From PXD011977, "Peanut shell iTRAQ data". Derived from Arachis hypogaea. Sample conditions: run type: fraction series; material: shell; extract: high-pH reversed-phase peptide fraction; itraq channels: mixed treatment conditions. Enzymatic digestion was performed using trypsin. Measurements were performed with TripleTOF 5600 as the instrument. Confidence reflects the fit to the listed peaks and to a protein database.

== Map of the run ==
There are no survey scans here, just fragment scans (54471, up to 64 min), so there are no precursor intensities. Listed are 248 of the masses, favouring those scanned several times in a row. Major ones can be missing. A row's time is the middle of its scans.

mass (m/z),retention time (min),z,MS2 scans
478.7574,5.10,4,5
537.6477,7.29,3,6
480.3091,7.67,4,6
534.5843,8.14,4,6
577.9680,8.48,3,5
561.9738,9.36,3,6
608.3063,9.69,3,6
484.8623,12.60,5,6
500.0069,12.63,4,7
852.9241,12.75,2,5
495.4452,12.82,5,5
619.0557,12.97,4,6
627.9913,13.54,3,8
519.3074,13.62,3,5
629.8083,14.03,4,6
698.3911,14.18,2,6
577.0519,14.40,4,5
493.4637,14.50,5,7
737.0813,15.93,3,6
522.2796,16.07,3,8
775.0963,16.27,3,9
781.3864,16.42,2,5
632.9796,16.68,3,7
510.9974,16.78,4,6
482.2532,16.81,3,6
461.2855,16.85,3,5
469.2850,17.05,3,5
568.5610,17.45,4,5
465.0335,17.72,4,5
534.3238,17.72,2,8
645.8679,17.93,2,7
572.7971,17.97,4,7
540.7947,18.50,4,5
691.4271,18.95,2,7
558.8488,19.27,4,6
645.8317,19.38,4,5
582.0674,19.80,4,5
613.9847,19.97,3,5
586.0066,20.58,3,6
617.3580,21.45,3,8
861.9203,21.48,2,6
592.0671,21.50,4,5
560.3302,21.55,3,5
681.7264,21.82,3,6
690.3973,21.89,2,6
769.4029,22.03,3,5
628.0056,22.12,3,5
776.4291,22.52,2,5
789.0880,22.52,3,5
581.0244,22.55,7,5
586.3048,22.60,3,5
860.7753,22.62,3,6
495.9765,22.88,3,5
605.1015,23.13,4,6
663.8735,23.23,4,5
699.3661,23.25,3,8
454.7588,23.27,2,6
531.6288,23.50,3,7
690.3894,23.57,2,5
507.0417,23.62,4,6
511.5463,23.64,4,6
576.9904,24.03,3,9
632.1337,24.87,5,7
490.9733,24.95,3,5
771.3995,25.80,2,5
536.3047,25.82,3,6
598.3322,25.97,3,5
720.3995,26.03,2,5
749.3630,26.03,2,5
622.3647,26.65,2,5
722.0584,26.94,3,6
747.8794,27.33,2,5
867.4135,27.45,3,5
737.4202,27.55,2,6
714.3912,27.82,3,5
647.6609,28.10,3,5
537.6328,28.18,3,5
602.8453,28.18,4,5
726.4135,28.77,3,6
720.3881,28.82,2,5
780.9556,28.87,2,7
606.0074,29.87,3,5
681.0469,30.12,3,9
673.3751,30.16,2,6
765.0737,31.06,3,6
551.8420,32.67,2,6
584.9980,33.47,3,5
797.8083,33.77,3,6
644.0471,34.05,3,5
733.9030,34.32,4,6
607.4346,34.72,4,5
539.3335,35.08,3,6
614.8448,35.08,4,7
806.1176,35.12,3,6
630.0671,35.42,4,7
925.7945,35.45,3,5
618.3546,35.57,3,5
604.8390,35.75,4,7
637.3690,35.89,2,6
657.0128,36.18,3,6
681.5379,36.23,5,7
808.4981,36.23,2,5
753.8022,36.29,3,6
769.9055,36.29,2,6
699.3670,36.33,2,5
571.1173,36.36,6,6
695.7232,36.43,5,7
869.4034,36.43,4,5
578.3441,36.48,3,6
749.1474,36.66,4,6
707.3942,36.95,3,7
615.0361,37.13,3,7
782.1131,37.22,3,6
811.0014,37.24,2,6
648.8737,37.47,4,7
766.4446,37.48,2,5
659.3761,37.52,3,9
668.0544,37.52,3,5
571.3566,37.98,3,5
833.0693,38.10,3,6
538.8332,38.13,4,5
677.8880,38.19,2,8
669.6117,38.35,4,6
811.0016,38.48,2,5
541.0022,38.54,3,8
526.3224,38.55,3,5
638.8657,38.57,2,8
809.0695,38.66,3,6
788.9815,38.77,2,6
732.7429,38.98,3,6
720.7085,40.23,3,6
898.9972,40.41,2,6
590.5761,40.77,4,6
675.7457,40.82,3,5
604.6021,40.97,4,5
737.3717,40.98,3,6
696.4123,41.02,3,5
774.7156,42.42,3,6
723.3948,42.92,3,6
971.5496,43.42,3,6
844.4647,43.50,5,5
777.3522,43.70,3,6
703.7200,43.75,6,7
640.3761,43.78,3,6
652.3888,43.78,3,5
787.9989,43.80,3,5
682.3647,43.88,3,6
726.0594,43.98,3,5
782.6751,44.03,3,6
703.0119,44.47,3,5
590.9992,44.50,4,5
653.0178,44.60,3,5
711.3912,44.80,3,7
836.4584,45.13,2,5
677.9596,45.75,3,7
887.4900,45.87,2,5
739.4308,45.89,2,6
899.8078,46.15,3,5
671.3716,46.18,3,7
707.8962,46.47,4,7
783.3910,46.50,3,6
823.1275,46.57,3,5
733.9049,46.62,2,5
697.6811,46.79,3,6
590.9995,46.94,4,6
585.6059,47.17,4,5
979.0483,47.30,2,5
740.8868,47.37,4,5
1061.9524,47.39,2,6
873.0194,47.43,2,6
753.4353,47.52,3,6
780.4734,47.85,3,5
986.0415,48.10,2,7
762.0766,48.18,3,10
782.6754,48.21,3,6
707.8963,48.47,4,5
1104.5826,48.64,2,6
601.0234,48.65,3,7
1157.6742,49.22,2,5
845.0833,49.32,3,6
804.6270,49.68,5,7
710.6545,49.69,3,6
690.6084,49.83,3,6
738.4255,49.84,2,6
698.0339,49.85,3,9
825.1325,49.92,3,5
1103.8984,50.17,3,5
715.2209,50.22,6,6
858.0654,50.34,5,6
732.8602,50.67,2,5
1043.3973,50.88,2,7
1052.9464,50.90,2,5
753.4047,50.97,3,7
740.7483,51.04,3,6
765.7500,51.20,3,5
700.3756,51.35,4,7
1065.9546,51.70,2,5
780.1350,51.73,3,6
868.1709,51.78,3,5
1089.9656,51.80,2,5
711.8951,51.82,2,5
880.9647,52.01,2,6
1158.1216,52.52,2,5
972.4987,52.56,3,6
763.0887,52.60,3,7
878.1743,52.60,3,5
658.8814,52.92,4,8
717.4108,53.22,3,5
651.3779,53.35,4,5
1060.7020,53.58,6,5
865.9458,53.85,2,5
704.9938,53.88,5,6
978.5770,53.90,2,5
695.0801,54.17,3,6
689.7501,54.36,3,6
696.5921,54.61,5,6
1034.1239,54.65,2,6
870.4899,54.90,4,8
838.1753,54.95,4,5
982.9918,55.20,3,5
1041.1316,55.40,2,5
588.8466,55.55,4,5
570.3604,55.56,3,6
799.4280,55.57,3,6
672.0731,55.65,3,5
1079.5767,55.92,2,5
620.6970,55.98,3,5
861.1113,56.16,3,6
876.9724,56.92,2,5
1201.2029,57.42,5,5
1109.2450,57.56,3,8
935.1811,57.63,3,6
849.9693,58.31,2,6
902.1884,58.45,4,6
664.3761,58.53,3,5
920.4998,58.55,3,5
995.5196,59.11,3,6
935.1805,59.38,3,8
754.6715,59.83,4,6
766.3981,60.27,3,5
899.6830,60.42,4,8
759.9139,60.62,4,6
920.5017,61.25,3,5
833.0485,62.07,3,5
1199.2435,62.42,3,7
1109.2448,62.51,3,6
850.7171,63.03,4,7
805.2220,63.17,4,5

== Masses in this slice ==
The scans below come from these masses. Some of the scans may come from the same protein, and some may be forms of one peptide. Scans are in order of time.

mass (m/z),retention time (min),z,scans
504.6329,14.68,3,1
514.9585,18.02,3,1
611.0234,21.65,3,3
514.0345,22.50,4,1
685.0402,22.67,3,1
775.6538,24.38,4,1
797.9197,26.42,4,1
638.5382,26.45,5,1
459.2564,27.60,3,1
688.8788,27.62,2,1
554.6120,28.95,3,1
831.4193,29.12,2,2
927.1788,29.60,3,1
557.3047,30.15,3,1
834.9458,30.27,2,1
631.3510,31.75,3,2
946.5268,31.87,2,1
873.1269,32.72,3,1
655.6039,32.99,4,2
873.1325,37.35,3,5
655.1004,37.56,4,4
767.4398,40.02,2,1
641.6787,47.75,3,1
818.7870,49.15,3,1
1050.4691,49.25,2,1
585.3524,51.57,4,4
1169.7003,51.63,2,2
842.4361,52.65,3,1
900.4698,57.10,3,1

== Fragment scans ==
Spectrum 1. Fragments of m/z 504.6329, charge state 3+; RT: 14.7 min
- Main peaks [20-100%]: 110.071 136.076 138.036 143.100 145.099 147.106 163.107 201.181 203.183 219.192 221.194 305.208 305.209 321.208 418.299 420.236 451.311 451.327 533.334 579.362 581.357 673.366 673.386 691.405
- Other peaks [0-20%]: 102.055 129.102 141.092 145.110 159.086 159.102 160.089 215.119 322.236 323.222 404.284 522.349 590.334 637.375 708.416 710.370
Possible sequences:
1) [iTRAQ8plex]-DLGTLEGAK[iTRAQ8plex]	85%
2) none of these	15%
Marked peaks: y1 = 451.31, b1 = 420.24, b4 = 691.41, b2 = 533.33, intact tag = 305.21, b4-H2O = 673.39, y3 = 579.36, b3 = 590.33, immonium E = 102.06, y4 = 708.42, y2 = 522.35

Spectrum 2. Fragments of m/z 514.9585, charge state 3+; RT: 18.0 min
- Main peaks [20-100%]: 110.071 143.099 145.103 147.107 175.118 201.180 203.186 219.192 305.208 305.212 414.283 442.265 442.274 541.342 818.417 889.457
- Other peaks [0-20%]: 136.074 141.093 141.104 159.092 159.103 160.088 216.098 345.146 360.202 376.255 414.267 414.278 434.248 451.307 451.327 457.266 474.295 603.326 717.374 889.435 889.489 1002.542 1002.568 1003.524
Possible sequences:
1) [iTRAQ8plex]-HVLATNEWLR	99%
Marked peaks: immonium H = 110.07, b1 = 442.27, y1 = 175.12, b2 = 541.34, intact tag = 305.21, y6 = 818.42, y7 = 889.46, immonium W = 159.09, a1 = 414.28, y8 = 1002.54, y5 = 717.37, internal TN = 216.10, y4 = 603.33

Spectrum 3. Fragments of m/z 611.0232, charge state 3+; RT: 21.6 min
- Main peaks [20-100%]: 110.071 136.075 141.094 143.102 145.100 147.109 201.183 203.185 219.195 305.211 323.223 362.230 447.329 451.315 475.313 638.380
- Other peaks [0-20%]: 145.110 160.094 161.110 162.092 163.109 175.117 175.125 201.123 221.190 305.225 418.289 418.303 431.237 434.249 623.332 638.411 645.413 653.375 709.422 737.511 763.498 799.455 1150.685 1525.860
Possible sequences:
1) [iTRAQ8plex]-GYLLYGPPGTGK[iTRAQ8plex]	90%
Marked peaks: immonium Y = 136.08, y1 = 451.32, b1 = 362.23, b3 = 638.38, intact tag = 305.21

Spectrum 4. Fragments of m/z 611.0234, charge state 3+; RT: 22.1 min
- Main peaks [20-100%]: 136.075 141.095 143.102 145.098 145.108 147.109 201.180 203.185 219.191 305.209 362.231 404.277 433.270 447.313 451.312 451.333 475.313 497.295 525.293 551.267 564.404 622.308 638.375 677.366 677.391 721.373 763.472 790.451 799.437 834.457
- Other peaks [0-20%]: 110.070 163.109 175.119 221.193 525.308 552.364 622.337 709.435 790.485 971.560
Same precursor as scan 3 and at about the same time. The peaks in common include scan 3's b1, b3 and y1.
Possible sequences:
1) [iTRAQ8plex]-GYLLYGPPGTGK[iTRAQ8plex]	75%
2) none of these	25%
Marked peaks: immonium Y = 136.08, y1 = 451.31, b1 = 362.23, b3 = 638.38, intact tag = 305.21, b2 = 525.29, a2 = 497.30, b6 = 971.56

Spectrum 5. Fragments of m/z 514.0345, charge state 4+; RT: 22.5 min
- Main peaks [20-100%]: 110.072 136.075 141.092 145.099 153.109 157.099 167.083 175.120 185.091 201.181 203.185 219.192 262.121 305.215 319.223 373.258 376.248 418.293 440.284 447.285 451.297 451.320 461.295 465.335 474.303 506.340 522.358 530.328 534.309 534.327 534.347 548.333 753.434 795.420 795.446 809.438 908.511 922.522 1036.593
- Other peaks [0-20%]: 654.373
Possible sequences:
1) [iTRAQ8plex]-TFTVHFPASGETTVVR	90%
Marked peaks: immonium H = 110.07, intact tag = 305.22, y1 = 175.12, y4 = 474.30, y3 = 373.26, b4 = 753.43, b3 = 654.37

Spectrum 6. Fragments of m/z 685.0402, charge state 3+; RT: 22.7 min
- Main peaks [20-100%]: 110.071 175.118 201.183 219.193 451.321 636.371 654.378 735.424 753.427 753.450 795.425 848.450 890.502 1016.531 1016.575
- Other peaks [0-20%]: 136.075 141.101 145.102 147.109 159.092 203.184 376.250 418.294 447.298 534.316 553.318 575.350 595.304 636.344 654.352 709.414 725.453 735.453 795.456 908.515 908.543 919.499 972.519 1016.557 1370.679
The same neutral mass as scan 5, in a different charge state and at about the same time. The peaks in common include scan 5's b3, b4 and y1.
Possible sequences:
1) [iTRAQ8plex]-TFTVHFPASGETTVVR	99%
Marked peaks: y10 = 1016.53, immonium H = 110.07, b4 = 753.45, b3 = 654.38, b3-H2O = 636.37, b5 = 890.50, y8 = 848.45, b4-H2O = 735.42, y1 = 175.12, b2 = 553.32, y5 = 575.35, y9 = 919.50, a4 = 725.45

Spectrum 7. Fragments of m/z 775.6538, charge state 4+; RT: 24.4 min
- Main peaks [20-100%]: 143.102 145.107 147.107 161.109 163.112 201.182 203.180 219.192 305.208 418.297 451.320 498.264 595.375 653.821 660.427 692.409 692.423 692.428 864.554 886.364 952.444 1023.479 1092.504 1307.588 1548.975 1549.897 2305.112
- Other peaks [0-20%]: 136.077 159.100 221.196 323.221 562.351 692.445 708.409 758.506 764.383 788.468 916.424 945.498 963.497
Possible sequences:
1) [iTRAQ8plex]-SNEESTASLTVPASELSADDVPGSK[iTRAQ8plex]	90%
Marked peaks: y1 = 451.32, y4 = 692.42, y3 = 595.38, b6 = 952.44, b8-H2O = 1092.50, b7 = 1023.48, b4 = 764.38

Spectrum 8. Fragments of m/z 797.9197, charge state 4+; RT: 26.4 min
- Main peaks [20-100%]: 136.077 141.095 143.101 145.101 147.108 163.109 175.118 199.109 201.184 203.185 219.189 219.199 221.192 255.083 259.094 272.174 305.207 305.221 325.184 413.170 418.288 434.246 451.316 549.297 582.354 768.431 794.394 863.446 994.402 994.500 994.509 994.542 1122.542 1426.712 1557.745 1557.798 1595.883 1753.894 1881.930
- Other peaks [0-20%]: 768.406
Possible sequences:
1) [iTRAQ8plex]-EDQSDDK[iTRAQ8plex]MPVQLLSPEGEMK[iTRAQ8plex]	90%
Marked peaks: y1 = 451.32, b7 = 1426.71, b8 = 1557.75, b11 = 1881.93, internal PVQ = 325.18, b10 = 1753.89, y2 = 582.35, b1 = 434.25, intact tag = 305.21, y6 = 994.51, b6 = 994.40, internal DDK[iTRAQ8plex]M = 794.39, y4 = 768.41

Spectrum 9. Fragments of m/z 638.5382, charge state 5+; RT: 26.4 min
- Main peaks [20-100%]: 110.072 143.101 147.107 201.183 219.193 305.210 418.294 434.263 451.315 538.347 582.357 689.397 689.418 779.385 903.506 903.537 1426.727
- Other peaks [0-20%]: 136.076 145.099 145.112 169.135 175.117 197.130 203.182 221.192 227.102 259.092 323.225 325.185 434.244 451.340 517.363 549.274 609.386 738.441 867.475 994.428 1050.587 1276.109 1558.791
Same neutral mass as scan 8, in a different charge state and at about the same time. The peaks in common include that scan's b7, y1 and y2.
Possible sequences:
1) [iTRAQ8plex]-EDQSDDK[iTRAQ8plex]MPVQLLSPEGEMK[iTRAQ8plex]	90%
Marked peaks: y1 = 451.32, intact tag = 305.21, b7 = 1426.73, y2 = 582.36, b8^2 = 779.39, b1 = 434.26, internal PVQ = 325.19, b2 = 549.27, b6 = 994.43

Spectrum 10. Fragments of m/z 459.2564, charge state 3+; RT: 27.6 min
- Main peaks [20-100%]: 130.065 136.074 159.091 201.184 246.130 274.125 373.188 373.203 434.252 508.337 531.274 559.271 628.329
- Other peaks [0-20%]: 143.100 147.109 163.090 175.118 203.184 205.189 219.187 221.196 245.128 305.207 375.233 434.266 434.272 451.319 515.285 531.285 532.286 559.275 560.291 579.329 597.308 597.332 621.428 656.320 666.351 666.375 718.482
Possible sequences:
1) [iTRAQ8plex]-EYLSGFISR	99%
Marked peaks: b1 = 434.25, immonium Y = 136.07, y6 = 666.35, y5 = 579.33, y3 = 375.23, b2 = 597.31, y1 = 175.12, y2-NH3 = 245.13

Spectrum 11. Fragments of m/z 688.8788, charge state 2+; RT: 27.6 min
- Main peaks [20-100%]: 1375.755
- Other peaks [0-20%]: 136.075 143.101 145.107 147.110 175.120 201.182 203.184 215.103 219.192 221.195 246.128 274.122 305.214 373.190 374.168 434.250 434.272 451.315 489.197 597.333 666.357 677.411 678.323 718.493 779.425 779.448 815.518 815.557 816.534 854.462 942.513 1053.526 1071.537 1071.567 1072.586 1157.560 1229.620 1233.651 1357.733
Possible sequences:
1) [iTRAQ8plex]-EYLSGFISR as its M+1 isotope	90%
Marked peaks: precursor = 1375.76, y8 = 942.51, y1 = 175.12, y6 = 666.36, y7 = 779.45, b4-H2O = 779.43, intact tag = 305.21, immonium Y = 136.08, b5 = 854.46

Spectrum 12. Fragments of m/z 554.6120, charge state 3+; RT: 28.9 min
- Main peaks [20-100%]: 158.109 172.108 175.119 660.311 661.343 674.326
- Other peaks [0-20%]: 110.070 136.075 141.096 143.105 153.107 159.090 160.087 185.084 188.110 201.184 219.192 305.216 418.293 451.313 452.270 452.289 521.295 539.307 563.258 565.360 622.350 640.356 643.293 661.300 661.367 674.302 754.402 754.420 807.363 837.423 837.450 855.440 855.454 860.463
Possible sequences:
1) [iTRAQ8plex]-FSTNTFPSWDR	99%
Marked peaks: y5 = 660.31, y1 = 175.12, b1 = 452.29, b4 = 754.40, y4 = 563.26, immonium W = 159.09, b2 = 539.31, y5-NH3 = 643.29, b3 = 640.36, b2-H2O = 521.30, b5 = 855.45, b5-H2O = 837.45, b3-H2O = 622.35

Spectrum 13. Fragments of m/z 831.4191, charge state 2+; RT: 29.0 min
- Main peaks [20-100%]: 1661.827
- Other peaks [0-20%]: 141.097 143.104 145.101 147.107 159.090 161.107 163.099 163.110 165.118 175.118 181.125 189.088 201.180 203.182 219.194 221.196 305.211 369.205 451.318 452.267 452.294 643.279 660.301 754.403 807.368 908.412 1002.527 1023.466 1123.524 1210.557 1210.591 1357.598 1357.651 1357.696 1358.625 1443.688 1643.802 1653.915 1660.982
Same neutral mass as scan 12, in a different charge state and at about the same time. Shared peaks include that scan's b4, y1 and y5.
Possible sequences:
1) [iTRAQ8plex]-FSTNTFPSWDR	99%
Marked peaks: y1 = 175.12, y10 = 1210.56, y5 = 660.30, y5-NH3 = 643.28, intact tag = 305.21, b6 = 1002.53, y7 = 908.41, b4 = 754.40, y6 = 807.37, immonium W = 159.09, y9 = 1123.52

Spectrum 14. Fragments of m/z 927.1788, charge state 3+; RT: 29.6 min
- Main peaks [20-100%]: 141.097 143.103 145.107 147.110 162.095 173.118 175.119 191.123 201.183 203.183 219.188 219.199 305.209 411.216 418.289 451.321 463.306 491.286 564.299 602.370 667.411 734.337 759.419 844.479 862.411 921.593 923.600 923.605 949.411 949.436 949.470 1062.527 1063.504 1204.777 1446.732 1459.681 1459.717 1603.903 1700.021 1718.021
Possible sequences:
1) [iTRAQ8plex]-WK[iTRAQ8plex]PLAEPSSLISGATSENQR	90%
Marked peaks: y9 = 949.44, b6^2 = 667.41, y8 = 862.41, y14 = 1446.73, y10 = 1062.53, y6 = 734.34, y1 = 175.12, a1 = 463.31, b10 = 1718.02, b2 = 923.60, b5 = 1204.78, b1 = 491.29, b10-H2O = 1700.02

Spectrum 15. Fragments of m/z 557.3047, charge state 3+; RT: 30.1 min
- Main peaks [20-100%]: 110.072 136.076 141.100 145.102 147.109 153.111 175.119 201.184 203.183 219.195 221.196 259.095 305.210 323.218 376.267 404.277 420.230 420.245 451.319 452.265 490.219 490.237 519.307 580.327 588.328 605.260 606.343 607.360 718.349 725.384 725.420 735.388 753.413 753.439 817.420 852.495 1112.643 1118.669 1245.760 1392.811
Possible sequences:
1) [iTRAQ8plex]-DVSFVVLDEADR as its M+1 isotope	90%
Marked peaks: y1 = 175.12, y6 = 718.35, b1 = 420.25, b3-H2O = 588.33, y7 = 817.42, b4 = 753.41, a4 = 725.42, b3 = 606.34, b2 = 519.31, y5 = 605.26, b5 = 852.50, b4-H2O = 735.39, y4 = 490.22

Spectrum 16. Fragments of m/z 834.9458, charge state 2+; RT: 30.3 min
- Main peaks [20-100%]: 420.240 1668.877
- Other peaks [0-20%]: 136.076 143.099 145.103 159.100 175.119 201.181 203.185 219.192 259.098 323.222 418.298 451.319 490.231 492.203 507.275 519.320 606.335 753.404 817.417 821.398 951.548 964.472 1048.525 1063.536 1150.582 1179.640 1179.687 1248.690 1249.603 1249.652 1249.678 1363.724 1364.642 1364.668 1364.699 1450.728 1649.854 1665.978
Possible sequences:
1) [iTRAQ8plex]-DVSFVVLDEADR	99%
Marked peaks: precursor = 1668.88, b1 = 420.24, y1 = 175.12, y4 = 490.23, y11 = 1249.65, b6 = 951.55, y10 = 1150.58, b3 = 606.34, y9 = 1063.54, b4 = 753.40, b8 = 1179.64, y7 = 817.42

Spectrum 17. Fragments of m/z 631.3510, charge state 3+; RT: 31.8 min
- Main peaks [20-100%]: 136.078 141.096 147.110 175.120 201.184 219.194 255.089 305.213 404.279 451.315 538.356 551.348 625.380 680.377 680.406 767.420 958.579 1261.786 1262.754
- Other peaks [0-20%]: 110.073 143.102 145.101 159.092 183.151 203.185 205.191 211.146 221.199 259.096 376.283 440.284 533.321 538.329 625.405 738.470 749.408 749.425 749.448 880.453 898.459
Possible sequences:
1) [iTRAQ8plex]-VFESMQQLSSK[iTRAQ8plex]	99%
Marked peaks: b1 = 404.28, y1 = 451.32, b4 = 767.42, y3 = 625.38, intact tag = 305.21, b2 = 551.35, b4-H2O = 749.41, y4 = 738.47, b5 = 898.46, b5-H2O = 880.45, a1 = 376.28

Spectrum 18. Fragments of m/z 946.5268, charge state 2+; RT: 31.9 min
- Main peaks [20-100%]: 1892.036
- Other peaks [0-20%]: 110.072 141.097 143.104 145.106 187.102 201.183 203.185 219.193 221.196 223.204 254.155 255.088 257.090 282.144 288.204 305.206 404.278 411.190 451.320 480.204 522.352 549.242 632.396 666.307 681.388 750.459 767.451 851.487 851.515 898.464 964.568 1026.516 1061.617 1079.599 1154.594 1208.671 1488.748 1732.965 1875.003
The same neutral mass as scan 17, in a different charge state and at about the same time. Recurring here: scan 17's b1, b5 and y1.
Possible sequences:
1) [iTRAQ8plex]-VFESMQQLSSK[iTRAQ8plex]	90%
Marked peaks: precursor = 1892.04, y1 = 451.32, b1 = 404.28, y10 = 1488.75, b7 = 1154.59, b6 = 1026.52, b5 = 898.46

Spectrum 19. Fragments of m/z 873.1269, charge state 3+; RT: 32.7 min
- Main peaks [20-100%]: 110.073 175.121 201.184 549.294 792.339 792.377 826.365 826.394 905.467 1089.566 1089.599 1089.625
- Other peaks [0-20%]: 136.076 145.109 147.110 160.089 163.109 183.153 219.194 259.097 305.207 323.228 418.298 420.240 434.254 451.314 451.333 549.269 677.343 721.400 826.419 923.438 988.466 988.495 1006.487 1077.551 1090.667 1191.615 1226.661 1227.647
Possible sequences:
1) [iTRAQ8plex]-EDGADITANSLHPGTIATNLFR	90%
Marked peaks: b5 = 792.38, y10 = 1089.60, immonium H = 110.07, b6 = 905.47, y1 = 175.12, b1 = 434.25, b4 = 677.34, b7 = 1006.49, y6 = 721.40, y11 = 1226.66, b7-H2O = 988.50, b8 = 1077.55

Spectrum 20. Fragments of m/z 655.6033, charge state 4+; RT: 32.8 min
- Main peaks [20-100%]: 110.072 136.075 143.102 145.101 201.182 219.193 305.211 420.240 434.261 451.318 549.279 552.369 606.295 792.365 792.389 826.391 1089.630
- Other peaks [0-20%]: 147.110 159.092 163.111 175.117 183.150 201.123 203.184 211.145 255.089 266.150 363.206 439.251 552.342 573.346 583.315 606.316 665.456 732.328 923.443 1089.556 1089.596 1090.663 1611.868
Possible sequences:
1) [iTRAQ8plex]-EDGADITANSLHPGTIATNLFR as its M+2 isotope	70%
2) none of these	30%
Marked peaks: b5 = 792.37, immonium H = 110.07, b2 = 549.28, b3 = 606.30, b1 = 434.26, intact tag = 305.21, y10 = 1089.60, y1 = 175.12, y15 = 1611.87

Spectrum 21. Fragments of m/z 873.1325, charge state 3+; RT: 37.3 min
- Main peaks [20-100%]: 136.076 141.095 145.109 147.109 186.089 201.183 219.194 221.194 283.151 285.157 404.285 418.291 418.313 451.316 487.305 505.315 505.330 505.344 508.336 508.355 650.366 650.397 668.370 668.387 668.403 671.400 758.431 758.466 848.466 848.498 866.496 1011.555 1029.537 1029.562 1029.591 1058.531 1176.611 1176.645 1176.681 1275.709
Possible sequences:
1) [iTRAQ8plex]-LSYPTYFVGQVGQDSYGK[iTRAQ8plex]	99%
Marked peaks: immonium Y = 136.08, b1 = 418.29, b3 = 668.39, b5-H2O = 848.47, y1 = 451.32, y7 = 1058.53, b6 = 1029.56, y4 = 758.43, y2 = 508.34, b2 = 505.33, b5 = 866.50, b7 = 1176.61, b6-H2O = 1011.56, y3 = 671.40, b8 = 1275.71

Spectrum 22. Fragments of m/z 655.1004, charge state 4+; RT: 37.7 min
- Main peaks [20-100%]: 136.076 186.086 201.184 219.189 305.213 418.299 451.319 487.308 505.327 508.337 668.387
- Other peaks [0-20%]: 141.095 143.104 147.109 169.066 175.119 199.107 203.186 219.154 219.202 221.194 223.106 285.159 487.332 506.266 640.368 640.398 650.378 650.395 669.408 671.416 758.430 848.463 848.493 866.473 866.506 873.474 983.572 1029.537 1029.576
Same neutral mass as scan 21, at another charge and at about the same time. Recurring here: scan 21's b1, b2, b3, b5, y1, y2, y3 and y4.
Possible sequences:
1) [iTRAQ8plex]-LSYPTYFVGQVGQDSYGK[iTRAQ8plex]	99%
Marked peaks: immonium Y = 136.08, y2 = 508.34, b3 = 668.39, b1 = 418.30, y1 = 451.32, b2 = 505.33, internal GQ = 186.09, intact tag = 305.21, b5-H2O = 848.49, b3-H2O = 650.38, y3 = 671.42, a3 = 640.40, y4 = 758.43, y5 = 873.47, b5 = 866.51, internal PT = 199.11, b6 = 1029.54

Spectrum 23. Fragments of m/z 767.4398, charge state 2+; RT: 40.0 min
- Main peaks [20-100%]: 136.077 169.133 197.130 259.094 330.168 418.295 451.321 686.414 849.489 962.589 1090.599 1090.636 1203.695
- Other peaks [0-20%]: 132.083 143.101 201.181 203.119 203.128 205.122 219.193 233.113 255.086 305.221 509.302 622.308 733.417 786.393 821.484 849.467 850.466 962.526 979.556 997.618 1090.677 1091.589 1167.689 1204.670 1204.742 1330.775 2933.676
Possible sequences: no confident match

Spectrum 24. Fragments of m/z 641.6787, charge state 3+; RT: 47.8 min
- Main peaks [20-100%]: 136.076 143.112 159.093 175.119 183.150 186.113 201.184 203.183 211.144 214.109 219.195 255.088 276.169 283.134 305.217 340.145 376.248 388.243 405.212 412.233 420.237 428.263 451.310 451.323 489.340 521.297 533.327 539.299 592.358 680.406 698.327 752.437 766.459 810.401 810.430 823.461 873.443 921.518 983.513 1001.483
Possible sequences:
1) [iTRAQ8plex]-SFVNAVQEAVNEVGR	85%
2) none of these	15%
Marked peaks: b5 = 823.46, y1 = 175.12, b2-H2O = 521.30, y8 = 873.44

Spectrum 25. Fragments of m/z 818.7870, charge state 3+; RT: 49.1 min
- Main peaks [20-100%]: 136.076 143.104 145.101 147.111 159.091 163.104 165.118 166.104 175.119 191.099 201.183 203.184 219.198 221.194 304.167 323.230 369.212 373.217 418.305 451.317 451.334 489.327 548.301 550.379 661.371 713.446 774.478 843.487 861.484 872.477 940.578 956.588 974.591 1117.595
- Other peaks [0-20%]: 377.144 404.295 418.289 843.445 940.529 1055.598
Possible sequences:
1) [iTRAQ8plex]-LADGISLYSIGTDMYVK[iTRAQ8plex]	99%
Marked peaks: y1 = 451.32, immonium Y = 136.08, b6-H2O = 843.49, b5 = 774.48, b4 = 661.37, y2 = 550.38, y7 = 1117.60, y3 = 713.45, b7-H2O = 956.59, b7 = 974.59, b2 = 489.33, b6 = 861.48, b1 = 418.29

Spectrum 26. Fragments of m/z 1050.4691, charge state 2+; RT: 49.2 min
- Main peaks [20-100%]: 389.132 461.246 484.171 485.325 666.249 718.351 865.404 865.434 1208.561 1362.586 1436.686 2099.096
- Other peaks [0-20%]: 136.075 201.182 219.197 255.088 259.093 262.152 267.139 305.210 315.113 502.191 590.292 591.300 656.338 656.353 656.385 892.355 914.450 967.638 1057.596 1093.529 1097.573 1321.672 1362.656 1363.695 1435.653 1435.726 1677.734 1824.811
Possible sequences:
1) [Acetyl]-ATGDDYNIDDLFQEAQSR	90%
Marked peaks: y10 = 1208.56, internal TGDD = 389.13, y7 = 865.40, y6 = 718.35, y4 = 461.25, b5-H2O = 484.17, y9 = 1093.53, y2 = 262.15, y12 = 1435.65, b8 = 892.36, immonium Y = 136.08, y5 = 590.29

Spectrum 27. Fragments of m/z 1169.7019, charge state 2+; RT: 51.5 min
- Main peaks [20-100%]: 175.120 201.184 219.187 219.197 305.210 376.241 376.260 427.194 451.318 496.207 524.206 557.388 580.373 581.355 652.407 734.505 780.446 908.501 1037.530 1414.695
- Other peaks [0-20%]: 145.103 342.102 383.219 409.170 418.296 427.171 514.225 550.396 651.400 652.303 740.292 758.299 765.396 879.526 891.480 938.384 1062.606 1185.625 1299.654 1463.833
Possible sequences:
1) [iTRAQ8plex]-APEYLALNESVIALVK[iTRAQ8plex]	90%
Marked peaks: y1 = 451.32, intact tag = 305.21, y4 = 734.51, b7 = 1062.61, b4 = 765.40, y2 = 550.40

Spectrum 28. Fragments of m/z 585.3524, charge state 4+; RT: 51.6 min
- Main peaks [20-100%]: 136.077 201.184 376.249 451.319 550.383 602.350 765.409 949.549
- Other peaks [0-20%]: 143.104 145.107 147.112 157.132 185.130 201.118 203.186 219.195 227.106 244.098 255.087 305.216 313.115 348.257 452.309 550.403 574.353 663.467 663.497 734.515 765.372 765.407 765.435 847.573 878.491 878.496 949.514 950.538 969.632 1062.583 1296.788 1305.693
Same neutral mass as scan 27, in a different charge state and at about the same time. The peaks in common include scan 27's b4, y1, y2 and y4.
Possible sequences:
1) [iTRAQ8plex]-APEYLALNESVIALVK[iTRAQ8plex]	99%
Marked peaks: b1 = 376.25, y1 = 451.32, b3 = 602.35, b4 = 765.41, immonium Y = 136.08, y2 = 550.38, y4 = 734.52, y3 = 663.47, b6 = 949.51, b5 = 878.49, internal LA-CO = 157.13, internal LA = 185.13, a1 = 348.26, a3 = 574.35, b9 = 1305.69

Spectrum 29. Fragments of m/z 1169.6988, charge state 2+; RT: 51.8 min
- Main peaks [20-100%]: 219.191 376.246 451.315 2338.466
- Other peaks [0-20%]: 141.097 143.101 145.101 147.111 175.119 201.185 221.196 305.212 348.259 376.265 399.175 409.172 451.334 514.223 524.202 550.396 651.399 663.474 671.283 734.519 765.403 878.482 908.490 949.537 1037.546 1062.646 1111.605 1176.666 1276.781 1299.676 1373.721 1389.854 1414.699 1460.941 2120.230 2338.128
Same neutral mass as scan 28, at another charge and at about the same time. Recurring here: that scan's b1, b4, b5, y1, y2, y3 and y4.
Possible sequences:
1) [iTRAQ8plex]-APEYLALNESVIALVK[iTRAQ8plex]	99%
Marked peaks: b1 = 376.25, y1 = 451.32, b4 = 765.40, intact tag = 305.21, y3 = 663.47, y9 = 1276.78, b5 = 878.48, y4 = 734.52, b6 = 949.54, y10 = 1389.85, a1 = 348.26, y2 = 550.40, b8 = 1176.67

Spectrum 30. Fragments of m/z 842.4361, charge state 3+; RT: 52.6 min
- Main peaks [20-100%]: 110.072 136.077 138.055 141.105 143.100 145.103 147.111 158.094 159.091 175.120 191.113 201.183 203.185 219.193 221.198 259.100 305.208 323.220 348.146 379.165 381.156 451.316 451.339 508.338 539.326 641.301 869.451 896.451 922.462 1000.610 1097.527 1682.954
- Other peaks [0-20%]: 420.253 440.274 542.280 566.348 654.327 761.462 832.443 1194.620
Possible sequences:
1) [iTRAQ8plex]-NFAAGMSGGIAYVLDMDGK[iTRAQ8plex]	90%
Marked peaks: immonium Y = 136.08, y1 = 451.32, y2 = 508.34, b9 = 1097.53, b6 = 896.45

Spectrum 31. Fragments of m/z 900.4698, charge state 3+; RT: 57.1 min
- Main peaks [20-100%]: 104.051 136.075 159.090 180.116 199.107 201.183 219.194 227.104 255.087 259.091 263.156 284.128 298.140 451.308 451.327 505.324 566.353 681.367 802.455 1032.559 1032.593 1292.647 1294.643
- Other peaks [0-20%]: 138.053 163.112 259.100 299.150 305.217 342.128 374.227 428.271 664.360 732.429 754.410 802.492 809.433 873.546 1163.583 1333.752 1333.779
Possible sequences:
1) [iTRAQ8plex]-SLPEAVMMMIPEAWQN[Deamidated]DK[iTRAQ8plex]	95%
Marked peaks: b5 = 802.46, b2 = 505.32, y1 = 451.33, y2 = 566.35, y8 = 1292.65, b7 = 1032.56, y3 = 681.37, internal PEA = 298.14, immonium W = 159.09, b9 = 1294.64, immonium M = 104.05, y4 = 809.43, b8 = 1163.58

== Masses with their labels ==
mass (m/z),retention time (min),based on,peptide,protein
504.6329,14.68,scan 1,[iTRAQ8plex]-DLGTLEGAK[iTRAQ8plex],Protein FAM91A1 (A0A445DKT4)
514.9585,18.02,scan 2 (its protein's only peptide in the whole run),[iTRAQ8plex]-HVLATNEWLR,NADH:ubiquinone reductase (non-electrogenic) (A0A445BX45) (rests on one peptide)
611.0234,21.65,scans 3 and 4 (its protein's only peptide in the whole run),[iTRAQ8plex]-GYLLYGPPGTGK[iTRAQ8plex],AAA+ ATPase domain-containing protein (A0A445B3F3) (rests on one peptide)
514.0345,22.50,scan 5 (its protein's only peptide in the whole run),[iTRAQ8plex]-TFTVHFPASGETTVVR,Agenet domain-containing protein (A0A445D6S5) (rests on one peptide)
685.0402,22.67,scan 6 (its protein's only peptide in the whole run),[iTRAQ8plex]-TFTVHFPASGETTVVR,Agenet domain-containing protein (A0A445D6S5) (rests on one peptide)
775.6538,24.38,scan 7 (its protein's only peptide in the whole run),[iTRAQ8plex]-SNEESTASLTVPASELSADDVPGSK[iTRAQ8plex],GBF-interacting protein 1 N-terminal domain-containing protein (A0A6B9V6C6) (rests on one peptide)
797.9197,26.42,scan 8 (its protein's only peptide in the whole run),[iTRAQ8plex]-EDQSDDK[iTRAQ8plex]MPVQLLSPEGEMK[iTRAQ8plex],Glucosamine/galactosamine-6-phosphate isomerase domain-containing protein (A0A445CB67) (rests on one peptide)
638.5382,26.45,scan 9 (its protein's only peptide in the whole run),[iTRAQ8plex]-EDQSDDK[iTRAQ8plex]MPVQLLSPEGEMK[iTRAQ8plex],Glucosamine/galactosamine-6-phosphate isomerase domain-containing protein (A0A445CB67) (rests on one peptide)
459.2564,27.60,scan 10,[iTRAQ8plex]-EYLSGFISR,5-oxoprolinase (A0A445EEG1)
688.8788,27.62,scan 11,[iTRAQ8plex]-EYLSGFISR as its M+1 isotope,5-oxoprolinase (A0A445EEG1)
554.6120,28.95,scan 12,[iTRAQ8plex]-FSTNTFPSWDR,glutamate synthase (NADH) (A0A445CAS1)
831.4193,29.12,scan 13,[iTRAQ8plex]-FSTNTFPSWDR,glutamate synthase (NADH) (A0A445CAS1)
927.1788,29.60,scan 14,[iTRAQ8plex]-WK[iTRAQ8plex]PLAEPSSLISGATSENQR,Protein FAM91A1 (A0A445DKT4)
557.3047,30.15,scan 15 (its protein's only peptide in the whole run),[iTRAQ8plex]-DVSFVVLDEADR as its M+1 isotope,Helicase ATP-binding domain-containing protein (A0A444ZNE5) (rests on one peptide)
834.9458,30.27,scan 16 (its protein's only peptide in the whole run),[iTRAQ8plex]-DVSFVVLDEADR,Helicase ATP-binding domain-containing protein (A0A444ZNE5) (rests on one peptide)
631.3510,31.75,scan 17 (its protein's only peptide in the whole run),[iTRAQ8plex]-VFESMQQLSSK[iTRAQ8plex],Hyaluronan/mRNA-binding protein domain-containing protein (A0A444XTS4) (rests on one peptide)
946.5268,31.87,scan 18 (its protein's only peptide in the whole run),[iTRAQ8plex]-VFESMQQLSSK[iTRAQ8plex],Hyaluronan/mRNA-binding protein domain-containing protein (A0A444XTS4) (rests on one peptide)
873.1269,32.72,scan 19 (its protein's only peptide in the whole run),[iTRAQ8plex]-EDGADITANSLHPGTIATNLFR,Short-chain dehydrogenase TIC 32 (A0A445BG39) (rests on one peptide)
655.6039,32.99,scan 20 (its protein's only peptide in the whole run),[iTRAQ8plex]-EDGADITANSLHPGTIATNLFR as its M+2 isotope (uncertain),"Short-chain dehydrogenase TIC 32 (A0A445BG39), if the peptide is right (rests on one peptide)"
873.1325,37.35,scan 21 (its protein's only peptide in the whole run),[iTRAQ8plex]-LSYPTYFVGQVGQDSYGK[iTRAQ8plex],Ribokinase (A0A444Y2Z5) (rests on one peptide)
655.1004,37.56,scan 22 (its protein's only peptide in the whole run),[iTRAQ8plex]-LSYPTYFVGQVGQDSYGK[iTRAQ8plex],Ribokinase (A0A444Y2Z5) (rests on one peptide)
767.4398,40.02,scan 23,unknown,-
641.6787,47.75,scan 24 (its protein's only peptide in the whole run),[iTRAQ8plex]-SFVNAVQEAVNEVGR,PWWP domain-containing protein (A0A445CUP9) (rests on one peptide)
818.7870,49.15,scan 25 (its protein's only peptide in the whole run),[iTRAQ8plex]-LADGISLYSIGTDMYVK[iTRAQ8plex],DEAD-box ATP-dependent RNA helicase 53 (A0A445C3Y5) (rests on one peptide)
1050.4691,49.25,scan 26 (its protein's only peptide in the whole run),[Acetyl]-ATGDDYNIDDLFQEAQSR,CG-1 domain-containing protein (A0A444ZS00) (rests on one peptide)
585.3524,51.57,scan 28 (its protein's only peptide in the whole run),[iTRAQ8plex]-APEYLALNESVIALVK[iTRAQ8plex],DJ-1/PfpI domain-containing protein (A0A445DQ50) (rests on one peptide)
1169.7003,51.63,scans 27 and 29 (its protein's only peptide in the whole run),[iTRAQ8plex]-APEYLALNESVIALVK[iTRAQ8plex],DJ-1/PfpI domain-containing protein (A0A445DQ50) (rests on one peptide)
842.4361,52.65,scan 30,[iTRAQ8plex]-NFAAGMSGGIAYVLDMDGK[iTRAQ8plex],glutamate synthase (NADH) (A0A445CAS1)
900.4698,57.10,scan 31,[iTRAQ8plex]-SLPEAVMMMIPEAWQN[Deamidated]DK[iTRAQ8plex],glutamate synthase (NADH) (A0A445CAS1)

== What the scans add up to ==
- Scans 1 and 14: 2 peptides of Protein FAM91A1 (Ahy_A04g021560, A0A445DKT4). These scans cover residues 411-419 and 852-871 of its 970 residues.
- Scans 12, 13, 30 and 31: 3 peptides of glutamate synthase (NADH) (Ahy_A07g034061, A0A445CAS1). These scans cover residues 372-382, 480-497 and 1614-1632 of its 2283 residues.